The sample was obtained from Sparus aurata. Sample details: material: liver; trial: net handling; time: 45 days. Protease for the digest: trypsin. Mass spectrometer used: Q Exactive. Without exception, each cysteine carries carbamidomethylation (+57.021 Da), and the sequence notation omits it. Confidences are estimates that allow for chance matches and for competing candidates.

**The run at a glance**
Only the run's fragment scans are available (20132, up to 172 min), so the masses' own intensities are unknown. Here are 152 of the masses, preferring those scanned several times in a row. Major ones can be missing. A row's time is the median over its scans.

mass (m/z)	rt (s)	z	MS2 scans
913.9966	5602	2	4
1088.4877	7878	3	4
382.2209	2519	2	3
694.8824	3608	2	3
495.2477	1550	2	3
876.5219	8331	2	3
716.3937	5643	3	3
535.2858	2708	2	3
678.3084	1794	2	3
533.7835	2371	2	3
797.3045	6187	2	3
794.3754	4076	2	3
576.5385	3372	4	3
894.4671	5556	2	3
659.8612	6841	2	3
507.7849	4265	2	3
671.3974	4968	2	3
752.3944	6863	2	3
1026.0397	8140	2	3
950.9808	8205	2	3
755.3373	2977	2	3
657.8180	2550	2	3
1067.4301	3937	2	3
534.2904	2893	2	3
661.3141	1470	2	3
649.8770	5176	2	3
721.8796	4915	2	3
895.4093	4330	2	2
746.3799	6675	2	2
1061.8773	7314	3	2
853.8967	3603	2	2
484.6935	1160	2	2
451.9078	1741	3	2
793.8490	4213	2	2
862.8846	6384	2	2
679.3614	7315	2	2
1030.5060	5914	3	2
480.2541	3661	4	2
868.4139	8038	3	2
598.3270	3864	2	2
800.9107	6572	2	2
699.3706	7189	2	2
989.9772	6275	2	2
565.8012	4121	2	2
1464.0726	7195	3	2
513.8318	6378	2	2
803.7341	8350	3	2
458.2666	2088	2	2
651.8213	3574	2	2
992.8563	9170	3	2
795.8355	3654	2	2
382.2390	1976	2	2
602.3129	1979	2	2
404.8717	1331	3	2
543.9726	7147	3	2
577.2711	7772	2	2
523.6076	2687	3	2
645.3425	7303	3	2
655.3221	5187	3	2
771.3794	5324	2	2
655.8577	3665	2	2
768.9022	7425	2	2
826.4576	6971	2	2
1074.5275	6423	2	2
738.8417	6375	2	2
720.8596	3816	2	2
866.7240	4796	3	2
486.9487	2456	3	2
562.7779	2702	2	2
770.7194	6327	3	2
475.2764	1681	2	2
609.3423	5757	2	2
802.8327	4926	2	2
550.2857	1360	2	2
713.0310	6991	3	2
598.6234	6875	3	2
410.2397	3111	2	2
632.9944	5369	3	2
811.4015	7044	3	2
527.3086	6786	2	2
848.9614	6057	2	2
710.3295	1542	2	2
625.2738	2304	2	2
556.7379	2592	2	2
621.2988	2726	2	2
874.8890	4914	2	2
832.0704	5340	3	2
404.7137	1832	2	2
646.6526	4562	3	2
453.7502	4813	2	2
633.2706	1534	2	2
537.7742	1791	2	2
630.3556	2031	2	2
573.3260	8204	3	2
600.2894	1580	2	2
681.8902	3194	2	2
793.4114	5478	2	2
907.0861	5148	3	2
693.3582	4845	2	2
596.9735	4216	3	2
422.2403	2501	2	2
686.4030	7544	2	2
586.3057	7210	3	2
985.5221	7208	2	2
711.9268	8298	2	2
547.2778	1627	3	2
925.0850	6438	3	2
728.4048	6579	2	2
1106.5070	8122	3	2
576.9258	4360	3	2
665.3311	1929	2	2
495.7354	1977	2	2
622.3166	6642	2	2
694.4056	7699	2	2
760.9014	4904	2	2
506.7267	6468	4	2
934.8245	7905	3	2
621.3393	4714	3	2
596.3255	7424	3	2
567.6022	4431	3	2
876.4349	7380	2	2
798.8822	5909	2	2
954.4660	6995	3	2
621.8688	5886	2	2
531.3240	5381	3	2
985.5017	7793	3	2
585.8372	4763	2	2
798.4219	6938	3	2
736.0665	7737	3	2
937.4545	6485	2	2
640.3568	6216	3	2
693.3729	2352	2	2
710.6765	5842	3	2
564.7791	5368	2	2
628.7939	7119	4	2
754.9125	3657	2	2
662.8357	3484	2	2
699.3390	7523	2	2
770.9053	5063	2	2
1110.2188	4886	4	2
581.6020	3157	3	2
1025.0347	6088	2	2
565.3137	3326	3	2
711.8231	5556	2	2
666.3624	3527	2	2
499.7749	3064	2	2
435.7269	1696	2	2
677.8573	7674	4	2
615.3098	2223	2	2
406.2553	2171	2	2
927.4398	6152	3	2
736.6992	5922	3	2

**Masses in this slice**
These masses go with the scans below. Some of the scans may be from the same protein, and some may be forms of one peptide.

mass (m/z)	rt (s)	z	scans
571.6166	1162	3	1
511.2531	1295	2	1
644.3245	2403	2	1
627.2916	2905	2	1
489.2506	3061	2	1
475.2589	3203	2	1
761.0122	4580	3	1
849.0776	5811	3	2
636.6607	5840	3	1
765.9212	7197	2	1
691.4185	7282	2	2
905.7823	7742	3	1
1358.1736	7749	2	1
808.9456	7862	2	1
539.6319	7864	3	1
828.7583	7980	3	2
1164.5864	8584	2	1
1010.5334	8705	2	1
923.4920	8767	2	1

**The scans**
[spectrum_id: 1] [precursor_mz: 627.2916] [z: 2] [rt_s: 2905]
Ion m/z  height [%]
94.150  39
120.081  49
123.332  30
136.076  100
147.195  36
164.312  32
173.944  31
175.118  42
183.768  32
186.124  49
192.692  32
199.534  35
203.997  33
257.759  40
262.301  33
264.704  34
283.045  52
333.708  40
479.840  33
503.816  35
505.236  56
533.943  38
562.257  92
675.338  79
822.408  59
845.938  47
Annotation: 175.118 y1; 505.236 y5; 562.257 y6; 675.338 y7; 822.408 y8; 120.081 imm(F)
Match: DTNTFIGDSAGR
Assignment confidence: 0.90
Close rivals: -
Source protein: Ribonuclease-like (LOC115568461, A0A671XXQ4)

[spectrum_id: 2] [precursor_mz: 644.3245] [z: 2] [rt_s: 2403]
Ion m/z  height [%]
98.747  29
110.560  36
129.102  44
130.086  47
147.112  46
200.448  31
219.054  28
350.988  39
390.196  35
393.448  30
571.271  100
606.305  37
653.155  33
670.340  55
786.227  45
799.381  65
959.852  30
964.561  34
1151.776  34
Annotation: 147.112 y1; 390.196 y3; 799.381 b6; 571.271 b9^2; 129.102 y1-H2O; 130.086 y1-NH3
Match: KFISYCVNEK
Assignment confidence: 0.55
Close rivals: -
Source protein: RNA helicase (MOV10, A0A671YU99), if the peptide is right

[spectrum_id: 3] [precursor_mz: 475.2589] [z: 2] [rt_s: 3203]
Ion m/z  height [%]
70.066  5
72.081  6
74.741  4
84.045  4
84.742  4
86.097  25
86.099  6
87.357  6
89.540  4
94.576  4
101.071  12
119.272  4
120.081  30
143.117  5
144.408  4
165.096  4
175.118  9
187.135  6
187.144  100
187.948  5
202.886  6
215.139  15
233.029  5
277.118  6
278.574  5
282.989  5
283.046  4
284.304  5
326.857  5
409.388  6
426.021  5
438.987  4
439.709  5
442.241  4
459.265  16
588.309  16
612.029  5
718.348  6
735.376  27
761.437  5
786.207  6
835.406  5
Annotation: 175.118 y1; 459.265 y4; 588.309 y5; 735.376 y6; 215.139 b2; 442.241 y4-NH3; 718.348 y6-NH3; 187.144 a2; 277.118 int. FE; 72.081 imm(V); 84.045 imm(E-H2O); 86.097 imm(L/I); 120.081 imm(F)
Match: TLFENAVR
Assignment confidence: 0.98
Close rivals: -
Source protein: Asparagine synthetase [glutamine-hydrolyzing] (ASNS, A0A671WEI7)

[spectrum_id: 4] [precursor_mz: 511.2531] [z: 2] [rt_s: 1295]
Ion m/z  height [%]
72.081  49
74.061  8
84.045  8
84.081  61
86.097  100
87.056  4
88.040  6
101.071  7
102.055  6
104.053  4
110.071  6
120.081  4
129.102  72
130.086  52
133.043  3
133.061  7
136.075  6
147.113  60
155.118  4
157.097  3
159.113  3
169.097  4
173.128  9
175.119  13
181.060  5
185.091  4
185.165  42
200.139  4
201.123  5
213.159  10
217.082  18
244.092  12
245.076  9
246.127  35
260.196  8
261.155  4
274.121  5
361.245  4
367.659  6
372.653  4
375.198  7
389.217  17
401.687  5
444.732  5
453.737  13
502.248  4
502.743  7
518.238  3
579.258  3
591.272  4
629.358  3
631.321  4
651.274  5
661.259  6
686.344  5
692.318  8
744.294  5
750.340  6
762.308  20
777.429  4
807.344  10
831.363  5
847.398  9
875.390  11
Annotation: 147.113 y1; 260.196 y2; 361.245 y3; 777.429 y6; 389.217 y6^2; 453.737 y7^2; 245.076 b2; 661.259 b5; 762.308 b6; 875.390 b7; 129.102 y1-H2O; 130.086 y1-NH3; 629.358 y5-NH3; 444.732 y7-H2O^2; 744.294 b6-H2O; 372.653 b6-H2O^2; 88.040 a1; 217.082 a2; 847.398 a7; 502.248 prec-H2O^2; 502.743 prec-NH3^2; 518.238 int. MRET; 74.061 imm(T); 84.045 imm(E-H2O); 84.081 imm(K-NH3); 86.097 imm(L/I); 102.055 imm(E); 104.053 imm(M)
Match: DEMRETLK
Assignment confidence: 0.95
Close rivals: -
Source protein: Alanine--tRNA ligase (AARS, A0A671VHR4)

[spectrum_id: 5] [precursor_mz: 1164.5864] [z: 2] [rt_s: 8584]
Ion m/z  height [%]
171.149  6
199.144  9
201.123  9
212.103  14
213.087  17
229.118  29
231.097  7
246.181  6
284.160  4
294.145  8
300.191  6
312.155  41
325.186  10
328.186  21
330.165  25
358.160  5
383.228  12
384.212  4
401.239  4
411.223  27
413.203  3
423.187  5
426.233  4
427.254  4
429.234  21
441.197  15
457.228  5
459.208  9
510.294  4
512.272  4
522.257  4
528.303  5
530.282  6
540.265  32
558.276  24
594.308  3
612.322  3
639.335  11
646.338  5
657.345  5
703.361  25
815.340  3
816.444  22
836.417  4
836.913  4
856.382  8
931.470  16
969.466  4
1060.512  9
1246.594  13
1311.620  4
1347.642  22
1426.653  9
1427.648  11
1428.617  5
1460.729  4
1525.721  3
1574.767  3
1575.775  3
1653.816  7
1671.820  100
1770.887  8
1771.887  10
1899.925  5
Annotation: 246.181 y2; 646.338 y6; 703.361 y7; 816.444 y8; 931.470 y9; 1060.512 y10; 1246.594 y11; 1347.642 y12; 1460.729 y13; 1574.767 y14; 1671.820 y15; 836.417 y15^2; 1770.887 y16; 1899.925 y17; 231.097 b2; 330.165 b3; 429.234 b4; 558.276 b5; 657.345 b6; 459.208 y4-NH3; 1653.816 y15-H2O; 213.087 b2-H2O; 312.155 b3-H2O; 411.223 b4-H2O; 540.265 b5-H2O; 639.335 b6-H2O; 401.239 a4; 530.282 a5; 171.149 int. VV-CO; 199.144 int. VV; 201.123 int. TV; 212.103 int. PN; 229.118 int. VE; 300.191 int. TVV; 325.186 int. PNI; 328.186 int. VVE; 358.160 int. EDI; 426.233 int. PNIT; 427.254 int. VVEV; 836.913 y15^2 M+1; 1575.775 y14 M+1; 1771.887 y16 M+1
Match: ETVVEVPNITWEDIGGLDDVK
Assignment confidence: 0.99
Close rivals: -
Source protein: Transitional endoplasmic reticulum ATPase (VCP, A0A671VWG5)

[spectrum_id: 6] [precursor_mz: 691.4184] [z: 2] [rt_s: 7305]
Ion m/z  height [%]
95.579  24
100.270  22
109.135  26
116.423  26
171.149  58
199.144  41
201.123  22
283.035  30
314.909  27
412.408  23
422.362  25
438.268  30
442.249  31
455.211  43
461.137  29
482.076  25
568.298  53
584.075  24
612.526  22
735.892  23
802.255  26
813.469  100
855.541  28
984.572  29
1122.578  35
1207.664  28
Annotation: 813.469 y7; 199.144 b2; 438.268 b5-H2O; 171.149 a2; 455.211 int. PVEE; 568.298 int. PVEEL
Match: VVSIGIPVEELVK
Assignment confidence: 0.60
Close rivals: -
Source protein: Alanine--tRNA ligase (AARS, A0A671VHR4), if the peptide is right

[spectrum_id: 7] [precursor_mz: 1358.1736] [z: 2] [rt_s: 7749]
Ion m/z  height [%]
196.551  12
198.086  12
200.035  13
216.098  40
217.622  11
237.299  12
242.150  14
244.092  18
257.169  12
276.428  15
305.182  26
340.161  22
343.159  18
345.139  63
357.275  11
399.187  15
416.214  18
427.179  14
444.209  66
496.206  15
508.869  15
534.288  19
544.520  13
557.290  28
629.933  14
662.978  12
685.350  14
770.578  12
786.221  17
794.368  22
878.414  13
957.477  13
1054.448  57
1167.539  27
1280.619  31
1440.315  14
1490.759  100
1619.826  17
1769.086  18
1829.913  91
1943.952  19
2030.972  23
Annotation: 305.182 y3; 534.288 y6; 794.368 y8; 1054.448 y10; 1167.539 y11; 1280.619 y12; 1490.759 y14; 1829.913 y17; 1943.952 y18; 2030.972 y19; 216.098 b2; 345.139 b3; 444.209 b4; 557.290 b5; 685.350 b6; 416.214 y5-NH3; 198.086 b2-H2O; 427.179 b4-NH3; 242.150 int. IQ; 244.092 int. NE; 340.161 int. PNQ; 343.159 int. NEV
Match: TNEVIQSNPNQPLLIMEMETGASAK
Assignment confidence: 0.99
Close rivals: -
Source protein: Alanine--tRNA ligase (AARS, A0A671VHR4)

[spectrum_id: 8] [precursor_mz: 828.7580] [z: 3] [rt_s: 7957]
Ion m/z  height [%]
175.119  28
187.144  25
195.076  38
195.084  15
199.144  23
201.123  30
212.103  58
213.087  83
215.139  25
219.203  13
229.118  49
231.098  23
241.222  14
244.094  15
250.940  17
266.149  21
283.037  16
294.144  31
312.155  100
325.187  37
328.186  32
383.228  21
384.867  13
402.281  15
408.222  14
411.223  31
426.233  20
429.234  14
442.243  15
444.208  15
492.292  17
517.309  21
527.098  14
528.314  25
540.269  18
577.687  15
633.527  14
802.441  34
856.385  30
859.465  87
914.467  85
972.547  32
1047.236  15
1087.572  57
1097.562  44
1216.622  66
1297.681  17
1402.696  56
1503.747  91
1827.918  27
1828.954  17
Against scan 5, the neutral mass is about 156.09 Da heavier. The peaks in common include that scan's b2 and b4. Shifted by that mass: scan 5's y2 to 402.281 (y3 here), y6 to 802.441 (y7 here), y7 to 859.465 (y8 here), y8 to 972.547 (y9 here), y9 to 1087.572 (y10 here).
Annotation: 175.119 y1; 402.281 y3; 517.309 y4; 802.441 y7; 859.465 y8; 972.547 y9; 1087.572 y10; 1216.622 y11; 1402.696 y12; 1503.747 y13; 1827.918 y16; 914.467 y16^2; 231.098 b2; 429.234 b4; 213.087 b2-H2O; 312.155 b3-H2O; 411.223 b4-H2O; 540.269 b5-H2O; 187.144 int. IT-CO; 199.144 int. VV; 201.123 int. TV; 212.103 int. PN; 215.139 int. IT; 229.118 int. VE; 325.187 int. PNI; 328.186 int. VVE; 426.233 int. PNIT
Match: ETVVEVPNITWEDIGGLDDVKR
Assignment confidence: 0.99
Close rivals: -
Source protein: Transitional endoplasmic reticulum ATPase (VCP, A0A671VWG5)

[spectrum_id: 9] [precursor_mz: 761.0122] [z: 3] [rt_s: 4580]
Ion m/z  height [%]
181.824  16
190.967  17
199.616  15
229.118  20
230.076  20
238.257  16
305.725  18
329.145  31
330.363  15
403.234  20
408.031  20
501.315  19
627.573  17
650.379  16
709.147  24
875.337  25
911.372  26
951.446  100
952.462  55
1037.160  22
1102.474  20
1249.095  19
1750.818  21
Annotation: 501.315 y5; 951.446 y9; 875.337 b7; 1102.474 b9
Match: REDEEESLNEVGYDDIGGVR
Assignment confidence: 0.60
Close rivals: -
Source protein: Transitional endoplasmic reticulum ATPase (VCP, A0A671VWG5), if the peptide is right

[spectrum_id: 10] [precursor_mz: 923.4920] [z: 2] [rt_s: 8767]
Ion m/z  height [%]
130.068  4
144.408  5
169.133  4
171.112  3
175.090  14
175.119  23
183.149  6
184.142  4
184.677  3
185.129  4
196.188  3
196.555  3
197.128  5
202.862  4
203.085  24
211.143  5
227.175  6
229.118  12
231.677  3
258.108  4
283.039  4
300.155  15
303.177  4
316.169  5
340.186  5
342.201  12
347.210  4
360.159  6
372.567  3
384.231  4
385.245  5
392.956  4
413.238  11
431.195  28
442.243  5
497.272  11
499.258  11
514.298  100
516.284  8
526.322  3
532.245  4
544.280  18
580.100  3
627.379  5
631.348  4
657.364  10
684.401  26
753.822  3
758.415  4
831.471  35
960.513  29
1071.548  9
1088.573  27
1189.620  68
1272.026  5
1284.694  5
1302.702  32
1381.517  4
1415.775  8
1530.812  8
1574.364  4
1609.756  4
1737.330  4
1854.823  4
Annotation: 175.119 y1; 514.298 y4; 627.379 y5; 684.401 y6; 831.471 y7; 960.513 y8; 1088.573 y9; 1189.620 y10; 1302.702 y11; 1415.775 y12; 1530.812 y13; 203.085 b2; 316.169 b3; 431.195 b4; 544.280 b5; 657.364 b6; 758.415 b7; 497.272 y4-NH3; 1071.548 y9-NH3; 1284.694 y11-H2O; 175.090 a2; 516.284 a5; 171.112 int. GI; 183.149 int. IP-CO; 185.129 int. AL; 211.143 int. IP; 227.175 int. LL; 229.118 int. LD; 258.108 int. QE; 300.155 int. ALD; 340.186 int. PIE; 342.201 int. LDL; 413.238 int. ALDL
Match: MALDLLTQEFGIPIER
Assignment confidence: 0.99
Close rivals: -
Source protein: Alanine--tRNA ligase (AARS, A0A671VHR4)

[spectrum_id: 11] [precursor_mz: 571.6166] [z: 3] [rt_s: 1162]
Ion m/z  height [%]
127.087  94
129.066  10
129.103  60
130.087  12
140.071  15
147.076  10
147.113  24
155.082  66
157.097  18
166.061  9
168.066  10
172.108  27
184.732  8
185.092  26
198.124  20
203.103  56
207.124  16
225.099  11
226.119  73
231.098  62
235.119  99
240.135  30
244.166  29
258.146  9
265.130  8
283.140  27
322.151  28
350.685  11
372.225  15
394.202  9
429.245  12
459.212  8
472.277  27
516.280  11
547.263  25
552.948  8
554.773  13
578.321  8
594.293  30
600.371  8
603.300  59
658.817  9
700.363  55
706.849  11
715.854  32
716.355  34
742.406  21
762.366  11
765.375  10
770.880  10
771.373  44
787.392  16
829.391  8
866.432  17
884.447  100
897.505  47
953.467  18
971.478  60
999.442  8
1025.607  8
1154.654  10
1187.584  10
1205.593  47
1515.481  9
Annotation: 147.113 y1; 372.225 y3; 429.245 y4; 516.280 y5; 700.363 y7; 350.685 y7^2; 787.392 y8; 394.202 y8^2; 884.447 y9; 971.478 y10; 554.773 y11^2; 1205.593 y12; 715.854 y14^2; 155.082 b2; 283.140 b3; 829.391 b8; 129.103 y1-H2O; 130.087 y1-NH3; 258.146 y2-NH3; 866.432 y9-H2O; 953.467 y10-H2O; 1187.584 y12-H2O; 594.293 y12-H2O^2; 658.817 y13-NH3^2; 706.849 y14-H2O^2; 770.880 y15-H2O^2; 771.373 y15-NH3^2; 265.130 b3-H2O; 547.263 b11-NH3^2; 127.087 a2; 157.097 int. SP-CO; 185.092 int. SP; 198.124 int. PQ-CO; 207.124 int. PH-CO; 225.099 int. HS; 226.119 int. PQ; 235.119 int. PH; 322.151 int. PHS; 716.355 y14^2 M+1
Match: GPQPQPHSPSPSSGPQK
Assignment confidence: 0.99
Close rivals: -
Source protein: RNA helicase (MOV10, A0A671YU99)

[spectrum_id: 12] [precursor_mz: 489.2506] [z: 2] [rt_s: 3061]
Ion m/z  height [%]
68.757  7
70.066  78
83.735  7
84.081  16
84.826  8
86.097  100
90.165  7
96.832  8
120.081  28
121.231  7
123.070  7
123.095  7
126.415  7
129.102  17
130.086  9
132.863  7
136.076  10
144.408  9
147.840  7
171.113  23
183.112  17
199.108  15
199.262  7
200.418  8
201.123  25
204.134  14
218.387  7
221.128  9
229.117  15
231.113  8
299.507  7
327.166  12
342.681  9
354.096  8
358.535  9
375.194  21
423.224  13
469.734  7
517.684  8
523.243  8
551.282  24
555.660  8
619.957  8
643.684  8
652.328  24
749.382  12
Annotation: 423.224 y3; 551.282 y5; 652.328 y6; 749.382 y7; 375.194 y7^2; 229.117 b2; 129.102 y1-H2O; 130.086 y1-NH3; 201.123 a2; 171.113 int. PT-CO; 199.108 int. PT; 327.166 int. PTGA; 70.066 imm(P); 84.081 imm(K-NH3); 86.097 imm(L/I); 120.081 imm(F)
Match: LDPTGAFEK
Assignment confidence: 0.98
Close rivals: -
Source protein: 2,4-dienoyl-CoA reductase [(3E)-enoyl-CoA-producing], mitochondrial (DECR1, A0A671UXB6)

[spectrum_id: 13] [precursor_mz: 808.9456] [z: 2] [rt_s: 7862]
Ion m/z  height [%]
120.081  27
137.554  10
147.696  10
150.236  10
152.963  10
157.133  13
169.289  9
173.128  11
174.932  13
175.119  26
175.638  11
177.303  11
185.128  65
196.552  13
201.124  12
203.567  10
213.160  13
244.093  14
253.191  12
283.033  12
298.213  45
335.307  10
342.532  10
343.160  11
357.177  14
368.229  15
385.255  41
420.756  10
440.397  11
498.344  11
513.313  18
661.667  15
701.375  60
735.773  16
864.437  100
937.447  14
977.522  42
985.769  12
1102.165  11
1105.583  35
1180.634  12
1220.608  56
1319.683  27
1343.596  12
Annotation: 175.119 y1; 385.255 y3; 513.313 y4; 701.375 y6; 864.437 y7; 977.522 y8; 1105.583 y9; 1220.608 y10; 1319.683 y11; 185.128 b2; 298.213 b3; 368.229 y3-NH3; 157.133 a2; 213.160 int. IV; 244.093 int. DQ; 343.160 int. VDQ; 357.177 int. DQL
Match: LAIVDQLYGMQPLR
Assignment confidence: 0.99
Close rivals: -
Source protein: Asparagine synthetase [glutamine-hydrolyzing] (ASNS, A0A671WEI7)

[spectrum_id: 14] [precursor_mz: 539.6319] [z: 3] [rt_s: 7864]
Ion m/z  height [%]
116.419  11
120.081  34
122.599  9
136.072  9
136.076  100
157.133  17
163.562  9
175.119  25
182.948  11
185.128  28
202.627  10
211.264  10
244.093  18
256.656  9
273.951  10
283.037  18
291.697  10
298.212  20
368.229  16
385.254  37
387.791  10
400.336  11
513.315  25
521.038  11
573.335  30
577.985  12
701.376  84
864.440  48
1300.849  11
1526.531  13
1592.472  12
Same neutral mass as scan 13, in a different charge state and at about the same time. Shared peaks include scan 13's b2, b3, y1, y3, y4, y6 and y7.
Annotation: 175.119 y1; 385.254 y3; 513.315 y4; 701.376 y6; 864.440 y7; 185.128 b2; 298.212 b3; 368.229 y3-NH3; 157.133 a2; 244.093 int. DQ; 136.076 imm(Y)
Match: LAIVDQLYGMQPLR
Assignment confidence: 0.99
Close rivals: -
Source protein: Asparagine synthetase [glutamine-hydrolyzing] (ASNS, A0A671WEI7)

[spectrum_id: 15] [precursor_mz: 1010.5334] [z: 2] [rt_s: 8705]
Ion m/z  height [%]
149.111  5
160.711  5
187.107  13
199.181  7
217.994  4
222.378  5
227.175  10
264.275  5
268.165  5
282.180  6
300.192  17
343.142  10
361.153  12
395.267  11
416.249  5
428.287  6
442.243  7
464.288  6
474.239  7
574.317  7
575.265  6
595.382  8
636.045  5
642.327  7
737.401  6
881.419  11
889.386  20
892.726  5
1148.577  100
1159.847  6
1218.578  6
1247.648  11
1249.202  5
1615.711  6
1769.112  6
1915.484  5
Annotation: 574.317 y6; 881.419 y8; 1148.577 y11; 1247.648 y12; 187.107 b2; 300.192 b3; 282.180 b3-H2O; 395.267 b4-H2O; 642.327 b6-H2O; 199.181 int. IL-CO; 227.175 int. IL; 268.165 int. PGI; 343.142 int. LCS-H2O; 361.153 int. LCS; 474.239 int. ILCS; 575.265 int. PGIFC
Match: SVILCSLVPGIFCAGADLK
Assignment confidence: 0.90
Close rivals: -
Source protein: AU RNA binding protein/enoyl-CoA hydratase (AUH, A0A671Y2S1)

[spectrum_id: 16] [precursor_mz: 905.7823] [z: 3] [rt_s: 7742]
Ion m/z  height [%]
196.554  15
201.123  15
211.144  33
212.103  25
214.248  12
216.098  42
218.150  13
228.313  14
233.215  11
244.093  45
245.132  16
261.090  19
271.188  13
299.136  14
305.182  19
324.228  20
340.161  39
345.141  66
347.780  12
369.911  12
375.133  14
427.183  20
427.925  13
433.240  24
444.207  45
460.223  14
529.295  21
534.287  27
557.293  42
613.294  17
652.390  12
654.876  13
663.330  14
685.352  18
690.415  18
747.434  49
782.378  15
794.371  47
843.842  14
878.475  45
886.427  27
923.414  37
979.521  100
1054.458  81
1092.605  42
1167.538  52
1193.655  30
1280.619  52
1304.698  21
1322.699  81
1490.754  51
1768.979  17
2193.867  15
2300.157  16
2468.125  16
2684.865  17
The same neutral mass as scan 7, at another charge and at about the same time. Recurring here: that scan's b6, y3, y6, y8, y10, y11, y12 and y14.
Annotation: 218.150 y2; 305.182 y3; 433.240 y5; 534.287 y6; 663.330 y7; 794.371 y8; 923.414 y9; 1054.458 y10; 1167.538 y11; 1280.619 y12; 1490.754 y14; 216.098 b2; 345.141 b3; 444.207 b4; 557.293 b5; 685.352 b6; 886.427 b8; 201.123 y2-NH3; 427.183 b4-NH3; 529.295 a5; 211.144 int. PL; 212.103 int. NP; 245.132 int. IM; 261.090 int. ME; 299.136 int. SNP; 324.228 int. PLL; 340.161 int. PNQ
Match: TNEVIQSNPNQPLLIMEMETGASAK
Assignment confidence: 0.99
Close rivals: -
Source protein: Alanine--tRNA ligase (AARS, A0A671VHR4)
Apparently also in the isolation window: GGEMIETLTMGSTTLIR/2 at m/z 905.46, with 244.093 b3; 375.133 b4; 690.415 y6; 747.434 y7; 878.475 y8; 979.521 y9; 1092.605 y10; 1193.655 y11; 1322.699 y12

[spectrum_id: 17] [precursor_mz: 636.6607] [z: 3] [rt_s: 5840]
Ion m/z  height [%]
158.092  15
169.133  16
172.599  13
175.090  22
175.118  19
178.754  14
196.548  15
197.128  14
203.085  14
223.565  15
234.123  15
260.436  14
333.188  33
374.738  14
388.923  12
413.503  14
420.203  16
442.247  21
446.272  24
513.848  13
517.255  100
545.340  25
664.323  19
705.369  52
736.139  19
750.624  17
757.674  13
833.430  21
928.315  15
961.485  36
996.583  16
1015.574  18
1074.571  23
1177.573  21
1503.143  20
Annotation: 175.118 y1; 333.188 y3; 446.272 y4; 545.340 y5; 705.369 y6; 833.430 y7; 961.485 y9; 1074.571 y10; 203.085 b2; 158.092 y1-NH3; 175.090 a2
Match: AMTTTLSQLGAQCVIASR
Assignment confidence: 0.99
Close rivals: -
Source protein: 2,4-dienoyl-CoA reductase [(3E)-enoyl-CoA-producing], mitochondrial (DECR1, A0A671UXB6)

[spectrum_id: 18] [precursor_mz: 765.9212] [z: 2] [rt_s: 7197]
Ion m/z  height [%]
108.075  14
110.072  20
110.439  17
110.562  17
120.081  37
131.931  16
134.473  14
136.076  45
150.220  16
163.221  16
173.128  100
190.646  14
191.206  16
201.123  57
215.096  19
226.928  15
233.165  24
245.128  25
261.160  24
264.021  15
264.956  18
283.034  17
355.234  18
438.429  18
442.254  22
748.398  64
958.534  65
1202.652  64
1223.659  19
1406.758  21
Annotation: 748.398 y6; 958.534 y8; 1202.652 y10; 201.123 b2; 173.128 a2; 245.128 int. PF; 120.081 imm(F)
Match: SLQPFPITICNLK
Assignment confidence: 0.90
Close rivals: -
Source protein: Ribonuclease-like (LOC115568461, A0A671XXQ4)

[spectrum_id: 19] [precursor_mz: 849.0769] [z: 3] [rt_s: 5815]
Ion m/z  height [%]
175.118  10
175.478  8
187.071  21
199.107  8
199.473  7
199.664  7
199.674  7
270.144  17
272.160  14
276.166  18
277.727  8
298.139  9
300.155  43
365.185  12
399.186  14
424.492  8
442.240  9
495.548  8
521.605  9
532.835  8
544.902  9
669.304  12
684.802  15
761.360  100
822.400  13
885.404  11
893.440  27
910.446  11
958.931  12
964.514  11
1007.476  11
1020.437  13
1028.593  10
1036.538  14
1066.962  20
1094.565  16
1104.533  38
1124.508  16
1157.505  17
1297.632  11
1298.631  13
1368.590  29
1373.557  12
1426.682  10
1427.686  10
Annotation: 365.185 y3; 822.400 y8; 893.440 y9; 1007.476 y10; 1104.533 y11; 669.304 b6; 910.446 b9; 1094.565 b11
Match: LMTGEHIGALAMSEPNAGSDVVSMK
Assignment confidence: 0.90
Close rivals: -
Source protein: Isovaleryl-CoA dehydrogenase, mitochondrial (IVD, A0A671YL62)

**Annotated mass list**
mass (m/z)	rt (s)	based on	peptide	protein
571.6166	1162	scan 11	GPQPQPHSPSPSSGPQK	MOV10
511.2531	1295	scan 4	DEMRETLK	AARS
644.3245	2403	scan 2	KFISYCVNEK (uncertain)	MOV10, if the peptide is right
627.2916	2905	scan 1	DTNTFIGDSAGR	Ribonuclease-like (A0A671XXQ4)
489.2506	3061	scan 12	LDPTGAFEK	DECR1
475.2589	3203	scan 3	TLFENAVR	ASNS
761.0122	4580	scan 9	REDEEESLNEVGYDDIGGVR (uncertain)	VCP, if the peptide is right
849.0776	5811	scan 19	LMTGEHIGALAMSEPNAGSDVVSMK	IVD
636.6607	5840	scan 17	AMTTTLSQLGAQCVIASR	DECR1
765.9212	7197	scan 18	SLQPFPITICNLK	Ribonuclease-like (A0A671XXQ4)
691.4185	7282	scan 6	VVSIGIPVEELVK (uncertain)	AARS, if the peptide is right
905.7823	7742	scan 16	TNEVIQSNPNQPLLIMEMETGASAK	AARS
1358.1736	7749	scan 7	TNEVIQSNPNQPLLIMEMETGASAK	AARS
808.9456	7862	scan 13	LAIVDQLYGMQPLR	ASNS
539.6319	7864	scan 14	LAIVDQLYGMQPLR	ASNS
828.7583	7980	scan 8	ETVVEVPNITWEDIGGLDDVKR	VCP
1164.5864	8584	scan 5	ETVVEVPNITWEDIGGLDDVK	VCP
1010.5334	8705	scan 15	SVILCSLVPGIFCAGADLK	AUH
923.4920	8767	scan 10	MALDLLTQEFGIPIER	AARS

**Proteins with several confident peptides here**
- Scans 1 and 18: 2 peptides of Ribonuclease-like (LOC115568461, A0A671XXQ4). These scans cover residues 62-73 and 92-104 of its 141 residues.
- Scans 3, 13 and 14: 2 peptides of Asparagine synthetase [glutamine-hydrolyzing] (ASNS, A0A671WEI7). These scans cover residues 50-63 and 237-244 of its 561 residues.
- Scans 4, 7, 10 and 16: 3 peptides of Alanine--tRNA ligase (AARS, A0A671VHR4). These scans cover residues 125-140, 821-828 and 853-877 of its 974 residues. Scan 6 may belong here too.
- Scans 5 and 8: 2 peptides of Transitional endoplasmic reticulum ATPase (VCP, A0A671VWG5). These scans cover residues 466-487 of its 806 residues. Scan 9 may belong here too.
- Scans 12 and 17: 2 peptides of 2,4-dienoyl-CoA reductase [(3E)-enoyl-CoA-producing], mitochondrial (DECR1, A0A671UXB6). These scans cover residues 67-84 and 245-253 of its 328 residues.